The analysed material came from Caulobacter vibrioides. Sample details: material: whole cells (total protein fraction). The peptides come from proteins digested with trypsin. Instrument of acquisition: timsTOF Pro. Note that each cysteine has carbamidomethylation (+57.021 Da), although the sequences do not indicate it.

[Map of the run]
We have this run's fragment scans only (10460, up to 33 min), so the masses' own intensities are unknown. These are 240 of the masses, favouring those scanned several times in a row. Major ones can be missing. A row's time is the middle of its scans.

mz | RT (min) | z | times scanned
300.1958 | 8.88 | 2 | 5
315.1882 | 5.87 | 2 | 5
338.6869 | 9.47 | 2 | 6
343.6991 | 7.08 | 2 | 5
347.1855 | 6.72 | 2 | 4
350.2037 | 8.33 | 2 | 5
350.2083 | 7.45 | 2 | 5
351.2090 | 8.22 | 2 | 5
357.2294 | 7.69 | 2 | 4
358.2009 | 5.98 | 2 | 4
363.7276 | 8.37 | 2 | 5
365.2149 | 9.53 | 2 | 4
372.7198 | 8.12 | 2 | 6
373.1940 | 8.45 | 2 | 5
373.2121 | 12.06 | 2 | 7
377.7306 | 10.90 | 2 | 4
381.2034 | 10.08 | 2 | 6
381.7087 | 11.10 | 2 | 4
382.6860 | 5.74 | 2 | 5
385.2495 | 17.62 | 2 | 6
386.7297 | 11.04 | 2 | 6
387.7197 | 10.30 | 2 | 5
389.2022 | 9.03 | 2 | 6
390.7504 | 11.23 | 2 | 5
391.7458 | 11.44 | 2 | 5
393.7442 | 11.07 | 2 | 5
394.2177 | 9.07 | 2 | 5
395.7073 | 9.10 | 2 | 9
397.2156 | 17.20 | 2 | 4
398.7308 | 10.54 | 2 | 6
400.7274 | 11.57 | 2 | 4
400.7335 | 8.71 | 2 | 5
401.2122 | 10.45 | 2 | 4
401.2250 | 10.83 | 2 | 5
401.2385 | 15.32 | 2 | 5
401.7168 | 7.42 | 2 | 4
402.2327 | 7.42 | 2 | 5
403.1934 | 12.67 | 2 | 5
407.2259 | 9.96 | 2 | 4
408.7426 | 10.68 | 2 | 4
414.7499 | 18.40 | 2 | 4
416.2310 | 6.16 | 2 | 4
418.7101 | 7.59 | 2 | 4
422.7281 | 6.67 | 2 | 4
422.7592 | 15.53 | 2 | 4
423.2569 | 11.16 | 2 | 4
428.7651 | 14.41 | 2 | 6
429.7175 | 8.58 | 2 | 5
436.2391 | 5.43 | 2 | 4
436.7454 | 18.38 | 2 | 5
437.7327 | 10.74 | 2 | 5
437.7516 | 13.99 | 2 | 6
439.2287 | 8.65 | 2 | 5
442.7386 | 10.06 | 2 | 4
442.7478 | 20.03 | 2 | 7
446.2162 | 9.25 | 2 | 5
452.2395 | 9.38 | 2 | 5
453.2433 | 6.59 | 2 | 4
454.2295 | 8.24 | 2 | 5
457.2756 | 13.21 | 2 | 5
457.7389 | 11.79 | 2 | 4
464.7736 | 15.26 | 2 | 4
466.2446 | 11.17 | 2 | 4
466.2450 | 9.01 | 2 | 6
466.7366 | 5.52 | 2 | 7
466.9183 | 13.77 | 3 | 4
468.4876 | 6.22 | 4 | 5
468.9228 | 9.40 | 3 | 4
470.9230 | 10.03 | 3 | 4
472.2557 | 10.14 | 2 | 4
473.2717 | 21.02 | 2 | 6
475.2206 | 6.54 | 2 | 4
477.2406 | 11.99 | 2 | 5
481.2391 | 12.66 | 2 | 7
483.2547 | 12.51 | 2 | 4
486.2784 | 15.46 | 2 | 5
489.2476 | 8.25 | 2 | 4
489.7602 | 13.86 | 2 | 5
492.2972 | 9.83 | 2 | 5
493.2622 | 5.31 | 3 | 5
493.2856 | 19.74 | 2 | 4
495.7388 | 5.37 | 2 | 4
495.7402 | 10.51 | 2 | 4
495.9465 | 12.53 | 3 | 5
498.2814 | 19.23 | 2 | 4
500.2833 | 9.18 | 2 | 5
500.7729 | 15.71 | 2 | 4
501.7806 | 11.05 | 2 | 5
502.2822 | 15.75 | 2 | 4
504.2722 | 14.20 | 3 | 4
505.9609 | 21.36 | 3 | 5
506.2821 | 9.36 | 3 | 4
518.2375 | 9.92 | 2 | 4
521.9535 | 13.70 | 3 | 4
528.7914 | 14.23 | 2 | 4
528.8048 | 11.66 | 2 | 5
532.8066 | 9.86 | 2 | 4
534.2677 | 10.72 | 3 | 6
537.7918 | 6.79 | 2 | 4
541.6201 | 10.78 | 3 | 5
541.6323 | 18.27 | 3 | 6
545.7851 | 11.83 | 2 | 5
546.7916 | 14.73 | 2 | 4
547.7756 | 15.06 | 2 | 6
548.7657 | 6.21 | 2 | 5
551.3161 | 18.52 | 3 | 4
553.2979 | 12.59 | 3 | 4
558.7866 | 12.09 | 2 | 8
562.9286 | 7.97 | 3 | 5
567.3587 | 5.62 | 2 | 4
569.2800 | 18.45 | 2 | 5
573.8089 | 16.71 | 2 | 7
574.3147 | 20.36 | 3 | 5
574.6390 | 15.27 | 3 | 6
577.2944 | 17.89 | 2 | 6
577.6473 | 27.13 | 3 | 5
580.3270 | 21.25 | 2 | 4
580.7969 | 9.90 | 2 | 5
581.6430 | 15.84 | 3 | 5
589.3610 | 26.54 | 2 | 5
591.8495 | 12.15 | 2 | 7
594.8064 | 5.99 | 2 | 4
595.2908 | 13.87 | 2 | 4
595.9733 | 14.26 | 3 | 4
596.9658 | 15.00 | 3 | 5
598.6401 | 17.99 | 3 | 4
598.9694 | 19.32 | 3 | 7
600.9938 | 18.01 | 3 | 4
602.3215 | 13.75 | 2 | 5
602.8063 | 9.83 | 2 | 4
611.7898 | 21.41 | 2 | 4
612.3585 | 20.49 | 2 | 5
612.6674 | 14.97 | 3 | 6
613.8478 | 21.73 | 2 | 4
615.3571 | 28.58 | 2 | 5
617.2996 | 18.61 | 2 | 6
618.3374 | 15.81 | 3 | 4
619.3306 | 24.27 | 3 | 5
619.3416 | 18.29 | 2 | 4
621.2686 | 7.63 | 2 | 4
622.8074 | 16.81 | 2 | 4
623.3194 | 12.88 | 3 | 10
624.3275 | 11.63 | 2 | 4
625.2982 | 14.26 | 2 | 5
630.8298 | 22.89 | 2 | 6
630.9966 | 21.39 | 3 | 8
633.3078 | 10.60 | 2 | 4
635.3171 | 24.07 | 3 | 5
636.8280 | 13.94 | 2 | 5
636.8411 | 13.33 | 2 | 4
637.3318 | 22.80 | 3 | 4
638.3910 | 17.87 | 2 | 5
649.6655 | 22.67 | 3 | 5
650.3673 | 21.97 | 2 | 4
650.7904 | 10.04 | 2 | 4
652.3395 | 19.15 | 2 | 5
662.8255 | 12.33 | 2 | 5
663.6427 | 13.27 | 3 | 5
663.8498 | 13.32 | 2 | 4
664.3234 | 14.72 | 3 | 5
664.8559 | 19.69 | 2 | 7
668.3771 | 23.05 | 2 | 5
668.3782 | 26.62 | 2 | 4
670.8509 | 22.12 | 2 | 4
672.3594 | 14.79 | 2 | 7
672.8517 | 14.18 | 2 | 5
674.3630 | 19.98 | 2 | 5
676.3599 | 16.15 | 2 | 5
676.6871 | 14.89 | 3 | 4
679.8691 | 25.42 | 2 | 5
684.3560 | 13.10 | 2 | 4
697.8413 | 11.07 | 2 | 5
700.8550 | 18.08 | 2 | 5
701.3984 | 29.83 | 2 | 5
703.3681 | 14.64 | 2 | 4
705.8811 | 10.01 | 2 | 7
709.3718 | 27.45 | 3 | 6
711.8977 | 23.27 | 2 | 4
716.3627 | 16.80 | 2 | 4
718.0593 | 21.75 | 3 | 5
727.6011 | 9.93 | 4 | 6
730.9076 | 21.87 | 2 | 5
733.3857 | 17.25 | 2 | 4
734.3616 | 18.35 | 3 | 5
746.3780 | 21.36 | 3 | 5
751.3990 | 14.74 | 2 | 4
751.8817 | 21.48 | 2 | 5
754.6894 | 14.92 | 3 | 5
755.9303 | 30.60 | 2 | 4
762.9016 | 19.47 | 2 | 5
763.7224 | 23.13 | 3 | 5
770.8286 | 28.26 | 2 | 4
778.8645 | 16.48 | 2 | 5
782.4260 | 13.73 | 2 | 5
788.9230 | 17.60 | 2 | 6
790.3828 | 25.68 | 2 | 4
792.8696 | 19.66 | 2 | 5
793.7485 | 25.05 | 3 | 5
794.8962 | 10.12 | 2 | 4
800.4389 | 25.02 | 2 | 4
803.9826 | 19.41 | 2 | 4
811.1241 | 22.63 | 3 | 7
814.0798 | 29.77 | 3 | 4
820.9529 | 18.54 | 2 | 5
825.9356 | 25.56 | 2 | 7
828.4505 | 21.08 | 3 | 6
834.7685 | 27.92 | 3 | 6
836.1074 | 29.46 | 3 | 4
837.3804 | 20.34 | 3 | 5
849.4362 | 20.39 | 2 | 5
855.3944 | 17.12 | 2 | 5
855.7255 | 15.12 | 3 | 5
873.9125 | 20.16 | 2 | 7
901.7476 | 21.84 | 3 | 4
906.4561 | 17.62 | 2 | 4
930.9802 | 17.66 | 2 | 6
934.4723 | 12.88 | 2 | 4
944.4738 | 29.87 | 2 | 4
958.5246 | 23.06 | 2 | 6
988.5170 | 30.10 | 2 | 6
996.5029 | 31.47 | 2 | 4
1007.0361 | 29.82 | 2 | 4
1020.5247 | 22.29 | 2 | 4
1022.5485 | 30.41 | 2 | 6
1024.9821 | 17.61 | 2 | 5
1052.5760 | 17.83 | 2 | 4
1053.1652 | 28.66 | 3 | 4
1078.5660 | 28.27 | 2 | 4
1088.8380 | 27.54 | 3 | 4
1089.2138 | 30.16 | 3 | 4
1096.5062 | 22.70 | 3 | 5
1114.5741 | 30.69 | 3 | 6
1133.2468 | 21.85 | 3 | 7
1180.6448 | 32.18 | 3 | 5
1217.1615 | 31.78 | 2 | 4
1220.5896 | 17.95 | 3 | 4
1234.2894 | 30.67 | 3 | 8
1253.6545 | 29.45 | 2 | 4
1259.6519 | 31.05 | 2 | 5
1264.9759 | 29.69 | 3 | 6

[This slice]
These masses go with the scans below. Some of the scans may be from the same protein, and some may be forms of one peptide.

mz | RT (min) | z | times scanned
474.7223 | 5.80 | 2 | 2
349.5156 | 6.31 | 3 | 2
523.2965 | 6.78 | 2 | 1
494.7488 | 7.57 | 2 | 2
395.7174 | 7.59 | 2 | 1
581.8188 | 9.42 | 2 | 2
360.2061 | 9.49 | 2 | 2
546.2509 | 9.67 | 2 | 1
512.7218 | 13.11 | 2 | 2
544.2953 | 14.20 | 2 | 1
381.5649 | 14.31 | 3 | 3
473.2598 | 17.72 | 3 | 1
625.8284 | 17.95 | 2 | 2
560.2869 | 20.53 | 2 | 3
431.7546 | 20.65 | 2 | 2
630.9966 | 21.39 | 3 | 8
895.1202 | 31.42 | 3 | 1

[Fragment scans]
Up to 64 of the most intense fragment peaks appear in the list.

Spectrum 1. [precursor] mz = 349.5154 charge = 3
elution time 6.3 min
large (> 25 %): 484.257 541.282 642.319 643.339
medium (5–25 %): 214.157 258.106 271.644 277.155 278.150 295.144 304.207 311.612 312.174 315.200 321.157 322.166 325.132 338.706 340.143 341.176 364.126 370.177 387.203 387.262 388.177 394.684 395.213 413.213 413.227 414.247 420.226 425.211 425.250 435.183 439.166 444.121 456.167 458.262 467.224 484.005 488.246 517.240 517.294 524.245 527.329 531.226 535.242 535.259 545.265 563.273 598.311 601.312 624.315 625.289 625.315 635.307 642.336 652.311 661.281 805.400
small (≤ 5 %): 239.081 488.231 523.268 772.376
Explained peaks:
312.174: y2
413.227: y3
484.257: y4
541.282: y5
642.336: y6
805.400: y7
563.273: b5
395.213: y3-H2O
523.268: y5-H2O
624.315: y6-H2O
625.315: y6-NH3
394.684: y7-NH3++
387.203: b3-H2O
488.246: b4-H2O
545.265: b5-H2O
214.157: a2
277.155: int LY
Call: QLYTGATHR (confidence 99%)
From: Citrate synthase (CC_1906, Q9A720)

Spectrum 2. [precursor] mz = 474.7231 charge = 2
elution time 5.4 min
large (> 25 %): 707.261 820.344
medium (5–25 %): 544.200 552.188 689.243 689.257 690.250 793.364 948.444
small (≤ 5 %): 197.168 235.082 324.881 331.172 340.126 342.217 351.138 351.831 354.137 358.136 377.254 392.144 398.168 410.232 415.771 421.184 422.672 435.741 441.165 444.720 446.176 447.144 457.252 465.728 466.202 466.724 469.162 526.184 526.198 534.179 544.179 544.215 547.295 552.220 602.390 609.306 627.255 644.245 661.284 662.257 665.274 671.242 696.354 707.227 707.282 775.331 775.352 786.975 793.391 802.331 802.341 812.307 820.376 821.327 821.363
Explained peaks:
358.136: y3
544.200: y5
707.261: y6
354.137: y6++
820.344: y7
793.364: b7
340.126: y3-H2O
469.162: y4-H2O
526.184: y5-H2O
689.257: y6-H2O
802.341: y7-H2O
775.352: b7-H2O
377.254: a3
948.444: p
Call: KIYGESDH (confidence 99%)
From: Citrate synthase (CC_1906, Q9A720)

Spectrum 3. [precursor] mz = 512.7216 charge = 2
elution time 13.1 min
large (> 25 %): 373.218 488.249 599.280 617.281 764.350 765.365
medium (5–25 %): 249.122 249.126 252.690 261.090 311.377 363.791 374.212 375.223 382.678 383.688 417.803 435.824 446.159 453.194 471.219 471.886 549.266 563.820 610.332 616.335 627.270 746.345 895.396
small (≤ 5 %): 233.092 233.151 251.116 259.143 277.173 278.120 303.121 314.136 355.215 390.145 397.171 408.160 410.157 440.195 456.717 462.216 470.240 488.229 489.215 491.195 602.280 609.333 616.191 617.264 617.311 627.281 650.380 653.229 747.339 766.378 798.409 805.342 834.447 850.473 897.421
Explained peaks:
373.218: y3
488.249: y4
617.281: y5
764.350: y6
382.678: y6++
895.396: y7
261.090: b2
408.160: b3
259.143: y2-NH3
355.215: y3-H2O
470.240: y4-H2O
471.219: y4-NH3
599.280: y5-H2O
746.345: y6-H2O
747.339: y6-NH3
390.145: b3-H2O
233.092: a2
314.136: int DPT
Call: EMFEDPTR (confidence 99%)
From: Citrate synthase (CC_1906, Q9A720)

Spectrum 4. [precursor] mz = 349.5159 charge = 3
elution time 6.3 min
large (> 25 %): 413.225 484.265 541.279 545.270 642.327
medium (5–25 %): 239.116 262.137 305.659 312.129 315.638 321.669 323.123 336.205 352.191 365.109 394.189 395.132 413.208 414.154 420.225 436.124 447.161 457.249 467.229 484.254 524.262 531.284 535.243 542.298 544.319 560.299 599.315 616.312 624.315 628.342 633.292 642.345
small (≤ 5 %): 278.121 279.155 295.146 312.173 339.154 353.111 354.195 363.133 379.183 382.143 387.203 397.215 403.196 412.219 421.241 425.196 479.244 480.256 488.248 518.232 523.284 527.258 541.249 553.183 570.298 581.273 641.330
The same precursor as scan 1 and at about the same time. Shared peaks include that scan's y2, y3, y4, y5 and y6.
Explained peaks:
312.173: y2
413.225: y3
484.265: y4
541.279: y5
642.327: y6
321.669: y6++
403.196: y7++
295.146: y2-NH3
467.229: y4-NH3
524.262: y5-NH3
262.137: y5-H2O++
624.315: y6-H2O
394.189: y7-H2O++
387.203: b3-H2O
488.248: b4-H2O
545.270: b5-H2O
616.312: b6-H2O
Call: QLYTGATHR (confidence 99%)
From: Citrate synthase (CC_1906, Q9A720)

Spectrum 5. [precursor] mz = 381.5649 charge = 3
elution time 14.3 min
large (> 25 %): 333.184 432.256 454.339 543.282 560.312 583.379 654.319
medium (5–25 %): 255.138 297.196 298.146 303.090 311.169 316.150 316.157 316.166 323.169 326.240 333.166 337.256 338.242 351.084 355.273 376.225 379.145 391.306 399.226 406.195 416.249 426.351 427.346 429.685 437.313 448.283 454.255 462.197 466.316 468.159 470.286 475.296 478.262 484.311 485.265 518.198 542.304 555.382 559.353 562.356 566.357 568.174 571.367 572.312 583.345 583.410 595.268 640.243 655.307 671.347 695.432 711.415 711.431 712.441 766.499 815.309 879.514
Explained peaks:
333.184: y3
432.256: y4
560.312: y5
355.273: b3
454.339: b4
583.379: b5
711.431: b6
316.157: y3-NH3
542.304: y5-H2O
543.282: y5-NH3
671.347: y6-H2O
337.256: b3-H2O
338.242: b3-NH3
437.313: b4-NH3
566.357: b5-NH3
555.382: a5
326.240: int LLV
Call: KLLVEQVTGR (confidence 99%)
From: Malonyl CoA-acyl carrier protein transacylase (CC_1674, Q9A7P6)

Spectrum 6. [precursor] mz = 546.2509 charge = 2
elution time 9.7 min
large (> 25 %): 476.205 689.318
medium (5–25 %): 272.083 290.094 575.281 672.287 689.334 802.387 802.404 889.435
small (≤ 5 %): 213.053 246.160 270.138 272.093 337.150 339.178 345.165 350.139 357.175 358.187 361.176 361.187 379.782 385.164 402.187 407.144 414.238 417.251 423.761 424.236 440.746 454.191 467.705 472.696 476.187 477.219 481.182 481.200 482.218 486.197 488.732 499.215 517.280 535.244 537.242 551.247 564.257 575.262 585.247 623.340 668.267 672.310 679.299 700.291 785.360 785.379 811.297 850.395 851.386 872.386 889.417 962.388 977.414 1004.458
Explained peaks:
246.160: y2
361.187: y3
476.205: y4
575.281: y5
689.318: y6
345.165: y6++
802.404: y7
889.435: y8
1004.458: y9
290.094: b3
672.287: y6-NH3
785.379: y7-NH3
272.083: b3-H2O
385.164: b4-H2O
499.215: b5-H2O
537.242: p-H2O++
Call: SDSINVDDAR (confidence 99%)
From: Citrate synthase (CC_1906, Q9A720)

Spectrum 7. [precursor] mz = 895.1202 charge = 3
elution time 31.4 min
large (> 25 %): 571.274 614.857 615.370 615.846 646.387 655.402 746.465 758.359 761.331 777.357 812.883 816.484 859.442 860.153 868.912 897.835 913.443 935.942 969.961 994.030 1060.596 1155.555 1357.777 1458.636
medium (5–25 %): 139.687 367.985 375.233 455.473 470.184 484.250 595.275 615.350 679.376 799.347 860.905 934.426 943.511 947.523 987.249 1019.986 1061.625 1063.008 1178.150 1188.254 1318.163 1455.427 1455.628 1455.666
Explained peaks:
375.233: y3
646.387: y6
816.484: y8
947.523: y9
614.857: y12++
470.184: b5
799.347: b8
1455.666: b14
Call: EGPEGDLTLTENAQPALMAVSLAVTR (confidence 90%)
From: Malonyl CoA-acyl carrier protein transacylase (CC_1674, Q9A7P6)

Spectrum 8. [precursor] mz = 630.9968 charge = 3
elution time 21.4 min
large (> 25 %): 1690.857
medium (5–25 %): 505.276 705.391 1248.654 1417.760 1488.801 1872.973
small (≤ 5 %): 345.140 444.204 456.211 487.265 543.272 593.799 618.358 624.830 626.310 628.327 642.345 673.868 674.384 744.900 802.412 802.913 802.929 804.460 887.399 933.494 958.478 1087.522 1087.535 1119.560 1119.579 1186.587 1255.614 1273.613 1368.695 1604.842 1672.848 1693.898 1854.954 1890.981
Explained peaks:
505.276: y5
618.358: y6
705.391: y7
804.460: y8
933.494: y9
1119.560: y11
673.868: y13++
1417.760: y14
1488.801: y15
744.900: y15++
802.412: y16++
1690.857: y17
958.478: b10
1087.522: b11
1186.587: b12
593.799: b12++
1273.613: b13
1672.848: y17-H2O
456.211: b5-H2O
626.310: b7-H2O
1255.614: b13-H2O
1368.695: b14-H2O
1890.981: p
345.140: int SDAA
444.204: int KGEE
802.913: y16++ isotope
Call: SISDAAVKGEEVSIPGFGK (confidence 99%)
From: DNA-binding protein HU (CC_2331, Q9A5W6)

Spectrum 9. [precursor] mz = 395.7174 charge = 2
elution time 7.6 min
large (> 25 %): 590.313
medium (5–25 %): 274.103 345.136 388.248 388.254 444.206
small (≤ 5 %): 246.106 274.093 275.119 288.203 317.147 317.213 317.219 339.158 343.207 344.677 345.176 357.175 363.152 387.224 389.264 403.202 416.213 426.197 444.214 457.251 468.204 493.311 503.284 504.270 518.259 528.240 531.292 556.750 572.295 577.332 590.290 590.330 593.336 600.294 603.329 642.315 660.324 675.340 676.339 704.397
Relative to scan 8, the neutral mass is about 1100.55 Da lighter. Moved by the same mass: scan 8's y14 to 317.219 (y3 here), y15 to 388.254 (y4 here), y17 to 590.313 (y6 here).
Explained peaks:
317.219: y3
388.254: y4
503.284: y5
590.313: y6
572.295: y6-H2O
274.103: int SDA
357.175: int DAAV
Call: SISDAAVK (confidence 99%)
From: DNA-binding protein HU (CC_2331, Q9A5W6)

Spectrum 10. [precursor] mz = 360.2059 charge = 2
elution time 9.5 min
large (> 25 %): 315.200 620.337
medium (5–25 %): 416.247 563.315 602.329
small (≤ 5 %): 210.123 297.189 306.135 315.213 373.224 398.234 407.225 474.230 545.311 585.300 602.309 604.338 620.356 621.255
Explained peaks:
315.200: y3
416.247: y4
563.315: y5
620.337: y6
398.234: y4-H2O
545.311: y5-H2O
602.329: y6-H2O
Call: VGFTPAK (confidence 99%)
From: DNA-binding protein HU (CC_2331, Q9A5W6)

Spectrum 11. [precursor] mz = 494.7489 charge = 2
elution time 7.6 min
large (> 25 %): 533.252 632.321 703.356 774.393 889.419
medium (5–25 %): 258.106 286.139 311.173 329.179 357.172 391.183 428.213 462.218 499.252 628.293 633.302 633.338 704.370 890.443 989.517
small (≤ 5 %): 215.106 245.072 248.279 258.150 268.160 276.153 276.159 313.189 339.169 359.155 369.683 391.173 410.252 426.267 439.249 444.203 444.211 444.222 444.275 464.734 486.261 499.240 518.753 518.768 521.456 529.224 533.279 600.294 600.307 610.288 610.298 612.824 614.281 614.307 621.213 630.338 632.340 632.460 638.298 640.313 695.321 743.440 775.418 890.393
Explained peaks:
276.153: y2
391.183: y3
462.218: y4
533.252: y5
632.321: y6
703.356: y7
774.393: y8
889.419: y9
286.139: b3
357.172: b4
444.211: y4-H2O
614.307: y6-H2O
339.169: b4-H2O
695.321: b8-H2O
329.179: a4
258.106: int DAA
Call: VDAAVAADEK (confidence 99%)
From: DNA-binding protein HU (CC_2331, Q9A5W6)

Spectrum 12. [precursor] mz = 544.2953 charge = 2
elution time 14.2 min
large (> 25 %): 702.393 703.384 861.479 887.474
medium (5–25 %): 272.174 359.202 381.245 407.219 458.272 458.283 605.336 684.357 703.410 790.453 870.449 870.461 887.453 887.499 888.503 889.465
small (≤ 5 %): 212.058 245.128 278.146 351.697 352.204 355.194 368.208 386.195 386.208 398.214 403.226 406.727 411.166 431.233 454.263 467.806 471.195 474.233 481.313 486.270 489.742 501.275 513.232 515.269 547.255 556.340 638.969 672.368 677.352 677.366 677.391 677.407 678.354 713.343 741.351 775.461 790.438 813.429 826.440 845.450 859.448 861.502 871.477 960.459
Explained peaks:
272.174: y2
359.202: y3
458.272: y4
605.336: y5
702.393: y6
351.697: y6++
887.474: y8
386.208: b4
813.429: y7-NH3
406.727: y7-H2O++
407.219: y7-NH3++
870.449: y8-NH3
245.128: int PF
Call: TVGQPFVSPR (confidence 99%)
From: Citrate synthase (CC_1906, Q9A720)

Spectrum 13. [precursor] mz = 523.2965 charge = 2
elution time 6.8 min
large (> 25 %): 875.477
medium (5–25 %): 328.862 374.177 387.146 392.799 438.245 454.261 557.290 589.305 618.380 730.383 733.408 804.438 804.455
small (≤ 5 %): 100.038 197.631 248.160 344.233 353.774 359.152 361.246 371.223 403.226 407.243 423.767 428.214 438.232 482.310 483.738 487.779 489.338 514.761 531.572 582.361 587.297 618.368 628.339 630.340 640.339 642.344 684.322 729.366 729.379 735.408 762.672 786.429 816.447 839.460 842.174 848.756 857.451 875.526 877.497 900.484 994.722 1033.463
Explained peaks:
248.160: y2
361.246: y3
489.338: y4
618.380: y5
733.408: y6
804.438: y7
875.477: y8
438.245: y8++
487.779: y9++
428.214: b5
786.429: y7-H2O
Call: AVAADEKLTK (confidence 99%)
From: DNA-binding protein HU (CC_2331, Q9A5W6)

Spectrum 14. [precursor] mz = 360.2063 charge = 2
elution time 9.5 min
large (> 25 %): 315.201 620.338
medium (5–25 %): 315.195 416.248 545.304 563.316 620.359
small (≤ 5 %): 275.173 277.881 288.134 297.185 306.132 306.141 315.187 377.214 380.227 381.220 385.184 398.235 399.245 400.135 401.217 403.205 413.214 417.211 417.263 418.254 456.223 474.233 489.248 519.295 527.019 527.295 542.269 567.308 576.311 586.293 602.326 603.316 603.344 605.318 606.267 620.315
Same precursor as scan 10 and at about the same time. The peaks in common include that scan's y3, y4, y5 and y6.
Explained peaks:
315.201: y3
416.248: y4
563.316: y5
620.338: y6
398.235: y4-H2O
545.304: y5-H2O
602.326: y6-H2O
603.316: y6-NH3
417.211: int FTPA
Call: VGFTPAK (confidence 95%)
From: DNA-binding protein HU (CC_2331, Q9A5W6)

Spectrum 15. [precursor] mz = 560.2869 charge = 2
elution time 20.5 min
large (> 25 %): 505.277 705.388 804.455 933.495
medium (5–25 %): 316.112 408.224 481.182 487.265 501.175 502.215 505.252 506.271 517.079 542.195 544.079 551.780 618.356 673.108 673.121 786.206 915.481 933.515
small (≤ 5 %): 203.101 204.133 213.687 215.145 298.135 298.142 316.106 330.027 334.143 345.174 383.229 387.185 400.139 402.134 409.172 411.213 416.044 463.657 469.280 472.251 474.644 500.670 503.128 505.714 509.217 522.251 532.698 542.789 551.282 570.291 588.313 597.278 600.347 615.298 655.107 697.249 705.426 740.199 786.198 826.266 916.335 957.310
Compared with scan 8, this peptide measures about 771.41 Da lighter. Recurring here: that scan's y5, y6, y7, y8 and y9. Shifted by that mass: that scan's b11 to 316.112 (b3 here), b13 to 502.215 (b5 here).
Explained peaks:
204.133: y2
408.224: y4
505.277: y5
618.356: y6
705.388: y7
804.455: y8
933.495: y9
316.112: b3
502.215: b5
615.298: b6
915.481: y9-H2O
597.278: b6-H2O
551.282: p-H2O++
551.780: p-NH3++
Call: GEEVSIPGFGK (confidence 99%)
From: DNA-binding protein HU (CC_2331, Q9A5W6)

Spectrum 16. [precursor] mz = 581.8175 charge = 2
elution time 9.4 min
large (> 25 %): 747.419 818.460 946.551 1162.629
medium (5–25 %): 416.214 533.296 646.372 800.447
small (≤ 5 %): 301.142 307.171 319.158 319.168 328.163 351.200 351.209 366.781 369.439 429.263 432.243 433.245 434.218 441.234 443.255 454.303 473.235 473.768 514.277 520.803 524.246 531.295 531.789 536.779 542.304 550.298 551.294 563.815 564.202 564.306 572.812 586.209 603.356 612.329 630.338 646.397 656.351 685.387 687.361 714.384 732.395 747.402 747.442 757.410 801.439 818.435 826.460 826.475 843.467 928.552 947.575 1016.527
Explained peaks:
319.158: y3
432.243: y4
533.296: y5
646.372: y6
747.419: y7
818.460: y8
946.551: y9
531.295: y10++
416.214: b4
630.338: b6
1016.527: b10
800.447: y8-H2O
801.439: y8-NH3
928.552: y9-H2O
612.329: b6-H2O
826.460: b8-H2O
572.812: p-H2O++
1162.629: p
Call: TDKATLTIGDK (confidence 99%)
From: Citrate synthase (CC_1906, Q9A720)

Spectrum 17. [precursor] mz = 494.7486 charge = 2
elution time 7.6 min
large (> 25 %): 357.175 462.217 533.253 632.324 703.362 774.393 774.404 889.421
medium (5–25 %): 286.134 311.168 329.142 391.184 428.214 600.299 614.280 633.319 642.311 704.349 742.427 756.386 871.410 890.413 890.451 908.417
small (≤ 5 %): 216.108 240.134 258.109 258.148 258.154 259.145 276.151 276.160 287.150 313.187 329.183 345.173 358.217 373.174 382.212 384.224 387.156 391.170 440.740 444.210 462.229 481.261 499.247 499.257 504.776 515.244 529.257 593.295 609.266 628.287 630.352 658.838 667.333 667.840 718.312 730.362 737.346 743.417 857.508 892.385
The same precursor as scan 11 and at about the same time. Shared peaks include that scan's y2, y3, y4, y5, y6, y7, y8 and y9.
Explained peaks:
276.151: y2
391.184: y3
462.217: y4
533.253: y5
632.324: y6
703.362: y7
774.404: y8
889.421: y9
357.175: b4
373.174: y3-H2O
444.210: y4-H2O
515.244: y5-H2O
756.386: y8-H2O
871.410: y9-H2O
258.148: a3
329.183: a4
258.109: int DAA
313.187: int AAVA
Call: VDAAVAADEK (confidence 99%)
From: DNA-binding protein HU (CC_2331, Q9A5W6)

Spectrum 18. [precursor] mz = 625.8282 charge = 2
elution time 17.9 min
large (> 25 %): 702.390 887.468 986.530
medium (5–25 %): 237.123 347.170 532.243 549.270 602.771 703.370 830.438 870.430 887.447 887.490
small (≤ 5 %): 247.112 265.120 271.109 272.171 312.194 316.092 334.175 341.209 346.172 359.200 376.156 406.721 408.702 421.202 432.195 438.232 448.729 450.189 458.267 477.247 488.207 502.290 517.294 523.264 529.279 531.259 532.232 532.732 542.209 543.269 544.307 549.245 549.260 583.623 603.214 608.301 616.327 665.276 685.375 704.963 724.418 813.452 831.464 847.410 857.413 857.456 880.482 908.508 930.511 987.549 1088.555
Compared with scan 12, this peptide measures about 163.07 Da heavier. Recurring here: scan 12's y2, y3, y4, y6 and y8. Shifted by that mass: that scan's b4 to 549.270 (b5 here).
Explained peaks:
272.171: y2
359.200: y3
458.267: y4
702.390: y6
830.438: y7
887.468: y8
986.530: y9
544.307: y10++
265.120: b2
421.202: b4
549.270: b5
685.375: y6-NH3
406.721: y7-H2O++
870.430: y8-NH3
247.112: b2-H2O
346.172: b3-H2O
531.259: b5-H2O
532.243: b5-NH3
237.123: a2
334.175: int FVS
Call: YTVGQPFVSPR (confidence 99%)
From: Citrate synthase (CC_1906, Q9A720)

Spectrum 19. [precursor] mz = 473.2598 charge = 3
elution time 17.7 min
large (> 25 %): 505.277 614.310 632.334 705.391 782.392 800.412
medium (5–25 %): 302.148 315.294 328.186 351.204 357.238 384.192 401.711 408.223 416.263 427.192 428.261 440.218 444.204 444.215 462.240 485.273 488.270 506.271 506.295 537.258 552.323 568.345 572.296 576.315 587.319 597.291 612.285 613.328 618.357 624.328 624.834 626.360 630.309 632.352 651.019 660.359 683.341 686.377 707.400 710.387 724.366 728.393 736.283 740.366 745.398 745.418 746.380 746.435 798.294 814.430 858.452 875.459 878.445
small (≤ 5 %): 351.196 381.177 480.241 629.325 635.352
Relative to scan 15, the neutral mass is about 298.20 Da heavier. Shared peaks include that scan's y4, y5, y6 and y7. Moved by the same mass: scan 15's b3 to 614.310 (b6 here), b5 to 800.412 (b8 here).
Explained peaks:
351.204: y3
408.223: y4
505.277: y5
618.357: y6
705.391: y7
624.328: y12++
485.273: b5
614.310: b6
800.412: b8
597.291: b6-NH3
782.392: b8-H2O
302.148: int PGF
444.204: int KGEE
624.834: y12++ isotope
Call: AVKGEEVSIPGFGK (confidence 99%)
From: DNA-binding protein HU (CC_2331, Q9A5W6)

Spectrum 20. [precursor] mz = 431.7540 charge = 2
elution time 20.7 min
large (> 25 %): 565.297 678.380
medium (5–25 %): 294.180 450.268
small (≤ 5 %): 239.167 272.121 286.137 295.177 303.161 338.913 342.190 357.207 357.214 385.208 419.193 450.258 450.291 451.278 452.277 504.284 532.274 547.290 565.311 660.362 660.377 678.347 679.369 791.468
Explained peaks:
294.180: y2
450.268: y4
565.297: y5
678.380: y6
791.468: y7
547.290: y5-H2O
272.121: int DGV
286.137: int IDG
385.208: int IDGV
419.193: int DGVF
Call: AIIDGVFK (confidence 99%)
From: DNA-binding protein HU (CC_2331, Q9A5W6)

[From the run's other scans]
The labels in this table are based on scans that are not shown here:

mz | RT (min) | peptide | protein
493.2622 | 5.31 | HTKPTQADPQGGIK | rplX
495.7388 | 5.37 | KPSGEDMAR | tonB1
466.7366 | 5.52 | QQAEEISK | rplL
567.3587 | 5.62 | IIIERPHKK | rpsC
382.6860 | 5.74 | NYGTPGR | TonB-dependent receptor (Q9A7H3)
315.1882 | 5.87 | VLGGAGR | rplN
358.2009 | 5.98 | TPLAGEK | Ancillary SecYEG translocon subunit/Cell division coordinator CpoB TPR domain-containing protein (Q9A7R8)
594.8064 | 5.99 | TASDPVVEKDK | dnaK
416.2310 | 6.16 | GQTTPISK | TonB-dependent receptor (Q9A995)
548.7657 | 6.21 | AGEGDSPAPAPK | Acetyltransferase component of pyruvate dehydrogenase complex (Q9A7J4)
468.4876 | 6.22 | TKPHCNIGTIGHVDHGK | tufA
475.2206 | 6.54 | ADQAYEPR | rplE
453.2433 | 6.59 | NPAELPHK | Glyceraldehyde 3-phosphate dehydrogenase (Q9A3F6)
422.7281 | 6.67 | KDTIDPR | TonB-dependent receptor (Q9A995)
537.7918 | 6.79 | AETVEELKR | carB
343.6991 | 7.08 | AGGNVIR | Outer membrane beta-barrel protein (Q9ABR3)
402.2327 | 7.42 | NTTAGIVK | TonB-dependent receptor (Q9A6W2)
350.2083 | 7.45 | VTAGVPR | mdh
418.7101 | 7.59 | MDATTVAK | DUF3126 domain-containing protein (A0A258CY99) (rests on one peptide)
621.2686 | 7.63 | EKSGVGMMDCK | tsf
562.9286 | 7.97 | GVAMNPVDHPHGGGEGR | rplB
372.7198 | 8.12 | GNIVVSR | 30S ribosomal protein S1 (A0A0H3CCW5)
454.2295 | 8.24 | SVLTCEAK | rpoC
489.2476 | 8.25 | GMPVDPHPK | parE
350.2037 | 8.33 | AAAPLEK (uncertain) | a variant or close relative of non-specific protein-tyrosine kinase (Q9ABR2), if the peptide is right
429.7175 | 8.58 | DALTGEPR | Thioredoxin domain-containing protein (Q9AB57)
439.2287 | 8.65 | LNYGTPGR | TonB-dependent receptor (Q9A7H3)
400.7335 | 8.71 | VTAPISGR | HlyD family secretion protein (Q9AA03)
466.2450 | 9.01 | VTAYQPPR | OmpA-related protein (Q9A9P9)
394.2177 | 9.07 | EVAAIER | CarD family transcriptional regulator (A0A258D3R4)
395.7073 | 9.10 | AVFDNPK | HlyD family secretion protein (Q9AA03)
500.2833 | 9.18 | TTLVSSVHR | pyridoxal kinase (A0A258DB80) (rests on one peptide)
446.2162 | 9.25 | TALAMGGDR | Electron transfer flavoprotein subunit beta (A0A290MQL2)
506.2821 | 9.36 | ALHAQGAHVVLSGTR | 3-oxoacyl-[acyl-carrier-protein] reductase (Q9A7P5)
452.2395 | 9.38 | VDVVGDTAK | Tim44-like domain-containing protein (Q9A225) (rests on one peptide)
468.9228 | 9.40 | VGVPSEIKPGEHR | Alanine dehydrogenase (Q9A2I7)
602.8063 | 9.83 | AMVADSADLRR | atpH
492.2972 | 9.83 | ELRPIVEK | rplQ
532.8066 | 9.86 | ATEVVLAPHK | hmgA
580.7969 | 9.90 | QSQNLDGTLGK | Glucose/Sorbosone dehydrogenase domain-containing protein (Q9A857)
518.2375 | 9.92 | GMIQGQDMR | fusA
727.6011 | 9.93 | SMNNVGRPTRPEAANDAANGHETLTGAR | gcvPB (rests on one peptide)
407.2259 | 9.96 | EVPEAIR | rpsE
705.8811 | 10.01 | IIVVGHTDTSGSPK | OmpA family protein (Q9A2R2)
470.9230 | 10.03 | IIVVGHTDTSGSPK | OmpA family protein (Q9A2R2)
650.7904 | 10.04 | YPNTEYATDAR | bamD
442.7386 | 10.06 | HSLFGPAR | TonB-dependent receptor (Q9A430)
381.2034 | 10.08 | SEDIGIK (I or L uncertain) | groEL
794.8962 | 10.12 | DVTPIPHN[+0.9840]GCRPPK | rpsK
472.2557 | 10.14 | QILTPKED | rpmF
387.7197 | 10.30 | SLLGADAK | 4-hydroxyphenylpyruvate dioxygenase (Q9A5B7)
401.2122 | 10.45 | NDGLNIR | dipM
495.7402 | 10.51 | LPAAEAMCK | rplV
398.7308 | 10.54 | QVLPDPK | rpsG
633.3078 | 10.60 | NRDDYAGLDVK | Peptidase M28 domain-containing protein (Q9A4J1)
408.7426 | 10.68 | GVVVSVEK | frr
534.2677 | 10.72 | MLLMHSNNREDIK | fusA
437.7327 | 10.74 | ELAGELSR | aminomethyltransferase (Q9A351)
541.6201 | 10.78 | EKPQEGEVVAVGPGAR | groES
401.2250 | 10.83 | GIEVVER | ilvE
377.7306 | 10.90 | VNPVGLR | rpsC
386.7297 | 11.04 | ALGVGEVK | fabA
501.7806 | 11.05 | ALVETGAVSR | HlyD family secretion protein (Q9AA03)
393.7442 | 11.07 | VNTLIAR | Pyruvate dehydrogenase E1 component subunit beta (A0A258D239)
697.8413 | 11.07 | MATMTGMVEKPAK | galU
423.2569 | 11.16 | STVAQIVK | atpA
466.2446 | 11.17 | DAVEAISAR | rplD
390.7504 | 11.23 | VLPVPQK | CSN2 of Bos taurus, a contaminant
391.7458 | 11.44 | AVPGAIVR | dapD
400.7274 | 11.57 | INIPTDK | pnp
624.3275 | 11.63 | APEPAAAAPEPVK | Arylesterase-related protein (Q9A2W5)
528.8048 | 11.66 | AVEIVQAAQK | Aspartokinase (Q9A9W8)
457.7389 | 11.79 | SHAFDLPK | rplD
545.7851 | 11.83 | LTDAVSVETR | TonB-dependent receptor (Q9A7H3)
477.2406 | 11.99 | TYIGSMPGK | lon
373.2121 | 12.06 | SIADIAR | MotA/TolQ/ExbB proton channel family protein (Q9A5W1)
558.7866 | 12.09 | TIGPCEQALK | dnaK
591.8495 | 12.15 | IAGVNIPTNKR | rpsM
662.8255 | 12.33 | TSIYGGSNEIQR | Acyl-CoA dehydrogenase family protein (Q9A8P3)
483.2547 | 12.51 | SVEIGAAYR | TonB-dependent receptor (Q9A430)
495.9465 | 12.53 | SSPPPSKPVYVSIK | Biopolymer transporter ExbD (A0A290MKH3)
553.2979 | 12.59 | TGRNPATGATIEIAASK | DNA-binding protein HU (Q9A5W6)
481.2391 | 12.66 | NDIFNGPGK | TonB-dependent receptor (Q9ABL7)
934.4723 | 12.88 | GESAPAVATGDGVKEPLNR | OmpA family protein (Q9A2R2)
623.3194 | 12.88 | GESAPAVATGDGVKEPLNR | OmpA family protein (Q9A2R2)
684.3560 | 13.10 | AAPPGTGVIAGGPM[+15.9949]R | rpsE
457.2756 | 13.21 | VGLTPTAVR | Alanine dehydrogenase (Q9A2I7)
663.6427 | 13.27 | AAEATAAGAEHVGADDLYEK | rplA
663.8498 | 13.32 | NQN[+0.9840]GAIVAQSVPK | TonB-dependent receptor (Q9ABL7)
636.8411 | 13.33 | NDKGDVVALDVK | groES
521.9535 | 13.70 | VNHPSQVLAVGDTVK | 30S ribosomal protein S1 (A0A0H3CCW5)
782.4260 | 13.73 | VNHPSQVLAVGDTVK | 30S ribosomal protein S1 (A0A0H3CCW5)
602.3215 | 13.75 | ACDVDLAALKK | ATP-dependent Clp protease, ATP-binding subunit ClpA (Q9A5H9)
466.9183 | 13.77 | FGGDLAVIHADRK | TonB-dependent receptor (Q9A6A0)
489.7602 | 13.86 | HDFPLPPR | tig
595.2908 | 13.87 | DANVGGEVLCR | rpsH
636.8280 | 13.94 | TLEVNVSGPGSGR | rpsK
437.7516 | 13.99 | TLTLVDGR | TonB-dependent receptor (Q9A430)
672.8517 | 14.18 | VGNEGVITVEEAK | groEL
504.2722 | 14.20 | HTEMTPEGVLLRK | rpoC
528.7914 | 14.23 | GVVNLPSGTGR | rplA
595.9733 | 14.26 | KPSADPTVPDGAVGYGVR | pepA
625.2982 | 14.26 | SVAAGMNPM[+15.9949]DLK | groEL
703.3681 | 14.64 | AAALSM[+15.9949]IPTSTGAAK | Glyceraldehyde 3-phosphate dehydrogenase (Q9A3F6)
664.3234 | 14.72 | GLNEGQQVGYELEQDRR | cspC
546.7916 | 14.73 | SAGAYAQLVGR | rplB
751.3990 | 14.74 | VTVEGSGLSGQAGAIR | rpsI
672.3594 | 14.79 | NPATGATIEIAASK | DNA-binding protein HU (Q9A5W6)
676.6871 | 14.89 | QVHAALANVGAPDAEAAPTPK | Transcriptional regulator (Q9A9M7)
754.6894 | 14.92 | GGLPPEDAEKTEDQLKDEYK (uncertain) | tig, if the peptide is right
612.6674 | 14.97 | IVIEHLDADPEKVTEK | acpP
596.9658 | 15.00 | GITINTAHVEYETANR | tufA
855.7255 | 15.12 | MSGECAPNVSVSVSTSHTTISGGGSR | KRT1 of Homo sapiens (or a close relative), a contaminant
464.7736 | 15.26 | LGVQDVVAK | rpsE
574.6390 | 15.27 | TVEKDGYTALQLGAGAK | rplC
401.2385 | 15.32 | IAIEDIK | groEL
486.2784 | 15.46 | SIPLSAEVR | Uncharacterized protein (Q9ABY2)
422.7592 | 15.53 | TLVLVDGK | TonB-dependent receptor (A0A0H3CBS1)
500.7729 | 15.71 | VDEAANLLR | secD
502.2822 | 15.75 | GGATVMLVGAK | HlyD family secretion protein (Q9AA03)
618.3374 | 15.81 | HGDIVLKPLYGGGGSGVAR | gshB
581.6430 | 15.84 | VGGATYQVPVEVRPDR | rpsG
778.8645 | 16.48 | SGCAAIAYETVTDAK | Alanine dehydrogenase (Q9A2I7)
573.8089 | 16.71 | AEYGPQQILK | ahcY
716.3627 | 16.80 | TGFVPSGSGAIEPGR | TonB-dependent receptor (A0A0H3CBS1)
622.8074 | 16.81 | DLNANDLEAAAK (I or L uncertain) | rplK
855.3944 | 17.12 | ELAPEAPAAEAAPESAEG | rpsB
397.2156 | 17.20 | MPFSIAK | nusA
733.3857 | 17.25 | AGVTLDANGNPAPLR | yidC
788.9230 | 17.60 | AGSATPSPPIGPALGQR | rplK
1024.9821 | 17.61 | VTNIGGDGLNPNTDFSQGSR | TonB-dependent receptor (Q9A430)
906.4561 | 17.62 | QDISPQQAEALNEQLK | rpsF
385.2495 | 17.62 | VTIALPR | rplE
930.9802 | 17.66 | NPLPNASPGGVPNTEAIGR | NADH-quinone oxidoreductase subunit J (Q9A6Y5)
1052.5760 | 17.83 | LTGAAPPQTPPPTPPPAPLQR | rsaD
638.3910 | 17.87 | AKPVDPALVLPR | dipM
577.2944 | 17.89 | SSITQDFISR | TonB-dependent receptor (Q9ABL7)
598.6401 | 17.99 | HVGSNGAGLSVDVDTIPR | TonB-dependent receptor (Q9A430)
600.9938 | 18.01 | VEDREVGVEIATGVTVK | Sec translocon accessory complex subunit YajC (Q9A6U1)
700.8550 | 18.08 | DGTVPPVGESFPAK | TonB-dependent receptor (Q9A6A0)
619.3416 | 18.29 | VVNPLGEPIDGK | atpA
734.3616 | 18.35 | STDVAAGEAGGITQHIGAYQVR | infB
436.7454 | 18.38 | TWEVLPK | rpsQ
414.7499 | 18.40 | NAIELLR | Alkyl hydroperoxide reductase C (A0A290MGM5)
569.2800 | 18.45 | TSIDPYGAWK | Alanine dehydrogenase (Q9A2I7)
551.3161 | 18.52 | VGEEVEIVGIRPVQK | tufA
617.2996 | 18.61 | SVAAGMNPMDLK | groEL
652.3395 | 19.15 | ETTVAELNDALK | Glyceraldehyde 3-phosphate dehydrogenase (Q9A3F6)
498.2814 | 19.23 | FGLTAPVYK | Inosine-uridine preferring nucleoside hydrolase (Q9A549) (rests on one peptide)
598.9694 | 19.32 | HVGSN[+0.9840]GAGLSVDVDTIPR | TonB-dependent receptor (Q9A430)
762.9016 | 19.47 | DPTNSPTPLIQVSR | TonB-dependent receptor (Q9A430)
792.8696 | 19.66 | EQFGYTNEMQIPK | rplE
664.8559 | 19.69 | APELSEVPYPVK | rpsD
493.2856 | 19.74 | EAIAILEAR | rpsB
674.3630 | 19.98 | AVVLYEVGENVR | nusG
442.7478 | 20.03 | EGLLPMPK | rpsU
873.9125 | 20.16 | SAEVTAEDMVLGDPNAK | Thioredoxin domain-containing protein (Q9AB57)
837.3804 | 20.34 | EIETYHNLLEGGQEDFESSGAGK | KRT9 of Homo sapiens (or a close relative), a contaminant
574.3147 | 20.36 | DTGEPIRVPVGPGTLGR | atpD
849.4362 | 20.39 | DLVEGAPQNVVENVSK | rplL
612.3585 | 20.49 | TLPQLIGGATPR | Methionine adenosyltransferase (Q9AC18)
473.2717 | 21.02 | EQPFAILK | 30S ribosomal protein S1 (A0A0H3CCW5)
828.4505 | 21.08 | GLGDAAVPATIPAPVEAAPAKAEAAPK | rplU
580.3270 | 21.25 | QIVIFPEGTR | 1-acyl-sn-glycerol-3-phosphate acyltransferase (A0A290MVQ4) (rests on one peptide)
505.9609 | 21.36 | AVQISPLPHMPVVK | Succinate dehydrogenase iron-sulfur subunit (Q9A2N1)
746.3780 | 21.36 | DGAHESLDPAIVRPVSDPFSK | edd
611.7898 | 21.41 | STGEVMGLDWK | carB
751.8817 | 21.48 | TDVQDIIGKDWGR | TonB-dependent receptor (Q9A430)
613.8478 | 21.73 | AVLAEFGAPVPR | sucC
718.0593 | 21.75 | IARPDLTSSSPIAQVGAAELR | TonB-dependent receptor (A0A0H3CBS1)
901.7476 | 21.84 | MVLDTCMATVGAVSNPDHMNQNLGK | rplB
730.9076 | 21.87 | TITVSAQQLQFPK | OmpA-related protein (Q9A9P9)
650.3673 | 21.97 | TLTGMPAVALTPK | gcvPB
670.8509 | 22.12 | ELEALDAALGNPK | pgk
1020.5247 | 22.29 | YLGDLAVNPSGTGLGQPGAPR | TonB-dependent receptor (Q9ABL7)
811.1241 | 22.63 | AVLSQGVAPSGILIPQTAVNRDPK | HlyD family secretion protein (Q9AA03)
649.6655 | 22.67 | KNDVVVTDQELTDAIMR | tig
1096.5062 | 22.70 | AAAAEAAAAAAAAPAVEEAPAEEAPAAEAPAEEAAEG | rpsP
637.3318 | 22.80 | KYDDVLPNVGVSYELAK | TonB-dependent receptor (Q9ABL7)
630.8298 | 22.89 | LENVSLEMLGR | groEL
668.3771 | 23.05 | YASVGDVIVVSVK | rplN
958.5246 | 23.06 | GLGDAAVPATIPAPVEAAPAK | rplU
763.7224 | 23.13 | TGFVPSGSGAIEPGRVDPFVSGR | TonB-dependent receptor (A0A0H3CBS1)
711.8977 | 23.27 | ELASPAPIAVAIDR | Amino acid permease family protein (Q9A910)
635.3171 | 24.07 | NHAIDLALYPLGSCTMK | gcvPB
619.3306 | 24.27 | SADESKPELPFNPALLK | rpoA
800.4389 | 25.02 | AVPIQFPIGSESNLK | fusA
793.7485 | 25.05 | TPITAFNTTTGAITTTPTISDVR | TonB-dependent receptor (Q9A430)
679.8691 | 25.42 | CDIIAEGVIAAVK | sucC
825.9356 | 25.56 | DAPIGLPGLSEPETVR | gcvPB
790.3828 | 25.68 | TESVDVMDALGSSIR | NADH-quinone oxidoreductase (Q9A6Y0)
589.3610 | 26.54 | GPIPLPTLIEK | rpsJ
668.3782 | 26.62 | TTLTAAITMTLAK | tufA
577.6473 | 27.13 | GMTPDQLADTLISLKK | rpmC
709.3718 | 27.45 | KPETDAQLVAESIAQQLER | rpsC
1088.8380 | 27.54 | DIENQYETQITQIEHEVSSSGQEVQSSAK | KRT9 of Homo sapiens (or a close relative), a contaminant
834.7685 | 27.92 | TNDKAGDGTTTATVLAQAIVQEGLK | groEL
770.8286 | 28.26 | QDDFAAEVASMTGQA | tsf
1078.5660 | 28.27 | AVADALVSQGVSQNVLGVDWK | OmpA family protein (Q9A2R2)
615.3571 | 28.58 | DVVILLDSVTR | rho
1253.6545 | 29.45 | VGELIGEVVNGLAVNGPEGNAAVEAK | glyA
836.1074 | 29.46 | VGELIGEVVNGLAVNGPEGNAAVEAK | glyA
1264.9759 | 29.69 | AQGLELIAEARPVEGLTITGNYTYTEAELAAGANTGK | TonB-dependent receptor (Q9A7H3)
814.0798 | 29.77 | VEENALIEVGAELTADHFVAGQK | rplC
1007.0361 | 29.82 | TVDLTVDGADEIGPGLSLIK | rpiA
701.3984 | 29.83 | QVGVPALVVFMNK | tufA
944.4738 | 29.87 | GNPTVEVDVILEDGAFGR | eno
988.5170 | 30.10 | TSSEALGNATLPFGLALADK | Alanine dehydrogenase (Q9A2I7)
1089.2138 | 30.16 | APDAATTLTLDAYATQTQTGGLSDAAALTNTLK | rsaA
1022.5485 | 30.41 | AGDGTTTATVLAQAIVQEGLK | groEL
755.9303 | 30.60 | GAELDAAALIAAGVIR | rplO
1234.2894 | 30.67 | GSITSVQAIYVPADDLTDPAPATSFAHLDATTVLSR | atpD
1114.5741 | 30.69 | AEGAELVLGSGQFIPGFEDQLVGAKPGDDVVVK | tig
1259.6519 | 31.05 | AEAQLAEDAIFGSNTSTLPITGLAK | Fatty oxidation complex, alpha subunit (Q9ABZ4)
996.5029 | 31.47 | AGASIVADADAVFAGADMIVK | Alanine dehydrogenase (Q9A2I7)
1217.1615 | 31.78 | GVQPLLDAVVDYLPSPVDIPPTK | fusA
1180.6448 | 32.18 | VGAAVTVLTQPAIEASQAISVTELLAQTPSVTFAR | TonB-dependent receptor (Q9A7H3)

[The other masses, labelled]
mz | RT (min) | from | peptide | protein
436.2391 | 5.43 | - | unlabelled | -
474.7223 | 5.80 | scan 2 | KIYGESDH | Citrate synthase (Q9A720)
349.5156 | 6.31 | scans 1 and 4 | QLYTGATHR | Citrate synthase (Q9A720)
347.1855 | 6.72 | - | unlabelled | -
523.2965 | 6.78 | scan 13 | AVAADEKLTK | DNA-binding protein HU (Q9A5W6)
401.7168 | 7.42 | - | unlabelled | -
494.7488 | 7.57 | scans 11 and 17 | VDAAVAADEK | DNA-binding protein HU (Q9A5W6)
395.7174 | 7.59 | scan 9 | SISDAAVK | DNA-binding protein HU (Q9A5W6)
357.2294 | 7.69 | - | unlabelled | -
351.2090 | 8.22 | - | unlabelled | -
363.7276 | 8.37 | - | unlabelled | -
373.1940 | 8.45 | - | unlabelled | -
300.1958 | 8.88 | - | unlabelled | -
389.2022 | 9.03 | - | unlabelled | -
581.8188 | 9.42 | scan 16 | TDKATLTIGDK | Citrate synthase (Q9A720)
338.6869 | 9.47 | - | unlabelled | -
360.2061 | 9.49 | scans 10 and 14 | VGFTPAK | DNA-binding protein HU (Q9A5W6)
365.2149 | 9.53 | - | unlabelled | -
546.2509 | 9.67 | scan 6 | SDSINVDDAR | Citrate synthase (Q9A720)
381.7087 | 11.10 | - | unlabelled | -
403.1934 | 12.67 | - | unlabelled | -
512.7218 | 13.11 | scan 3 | EMFEDPTR | Citrate synthase (Q9A720)
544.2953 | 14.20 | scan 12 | TVGQPFVSPR | Citrate synthase (Q9A720)
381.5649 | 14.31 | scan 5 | KLLVEQVTGR | Malonyl CoA-acyl carrier protein transacylase (Q9A7P6)
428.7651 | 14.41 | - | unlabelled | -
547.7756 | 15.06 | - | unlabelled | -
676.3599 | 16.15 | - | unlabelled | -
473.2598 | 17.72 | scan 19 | AVKGEEVSIPGFGK | DNA-binding protein HU (Q9A5W6)
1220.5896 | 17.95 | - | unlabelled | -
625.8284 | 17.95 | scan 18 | YTVGQPFVSPR | Citrate synthase (Q9A720)
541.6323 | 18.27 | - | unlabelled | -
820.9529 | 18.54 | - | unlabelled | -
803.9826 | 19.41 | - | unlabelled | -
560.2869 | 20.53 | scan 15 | GEEVSIPGFGK | DNA-binding protein HU (Q9A5W6)
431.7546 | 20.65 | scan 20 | AIIDGVFK | DNA-binding protein HU (Q9A5W6)
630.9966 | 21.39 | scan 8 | SISDAAVKGEEVSIPGFGK | DNA-binding protein HU (Q9A5W6)
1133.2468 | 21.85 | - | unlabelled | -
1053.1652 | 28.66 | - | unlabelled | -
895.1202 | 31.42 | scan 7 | EGPEGDLTLTENAQPALMAVSLAVTR | Malonyl CoA-acyl carrier protein transacylase (Q9A7P6)

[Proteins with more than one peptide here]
- Scans 1, 2, 3, 4, 6, 12, 16 and 18: 7 peptides of Citrate synthase (CC_1906, Q9A720). These scans cover residues 2-12, 32-39, 146-155, 178-188, 396-403 and 410-418 of its 426 residues.
- Scans 5 and 7: 2 peptides of Malonyl CoA-acyl carrier protein transacylase (CC_1674, Q9A7P6). These scans cover residues 49-74 and 248-257 of its 314 residues.
- Scans 8, 9, 10, 11, 13, 14, 15, 17, 19 and 20: 8 peptides of DNA-binding protein HU (CC_2331, Q9A5W6). These scans cover residues 7-19, 24-50 and 78-84 of its 92 residues.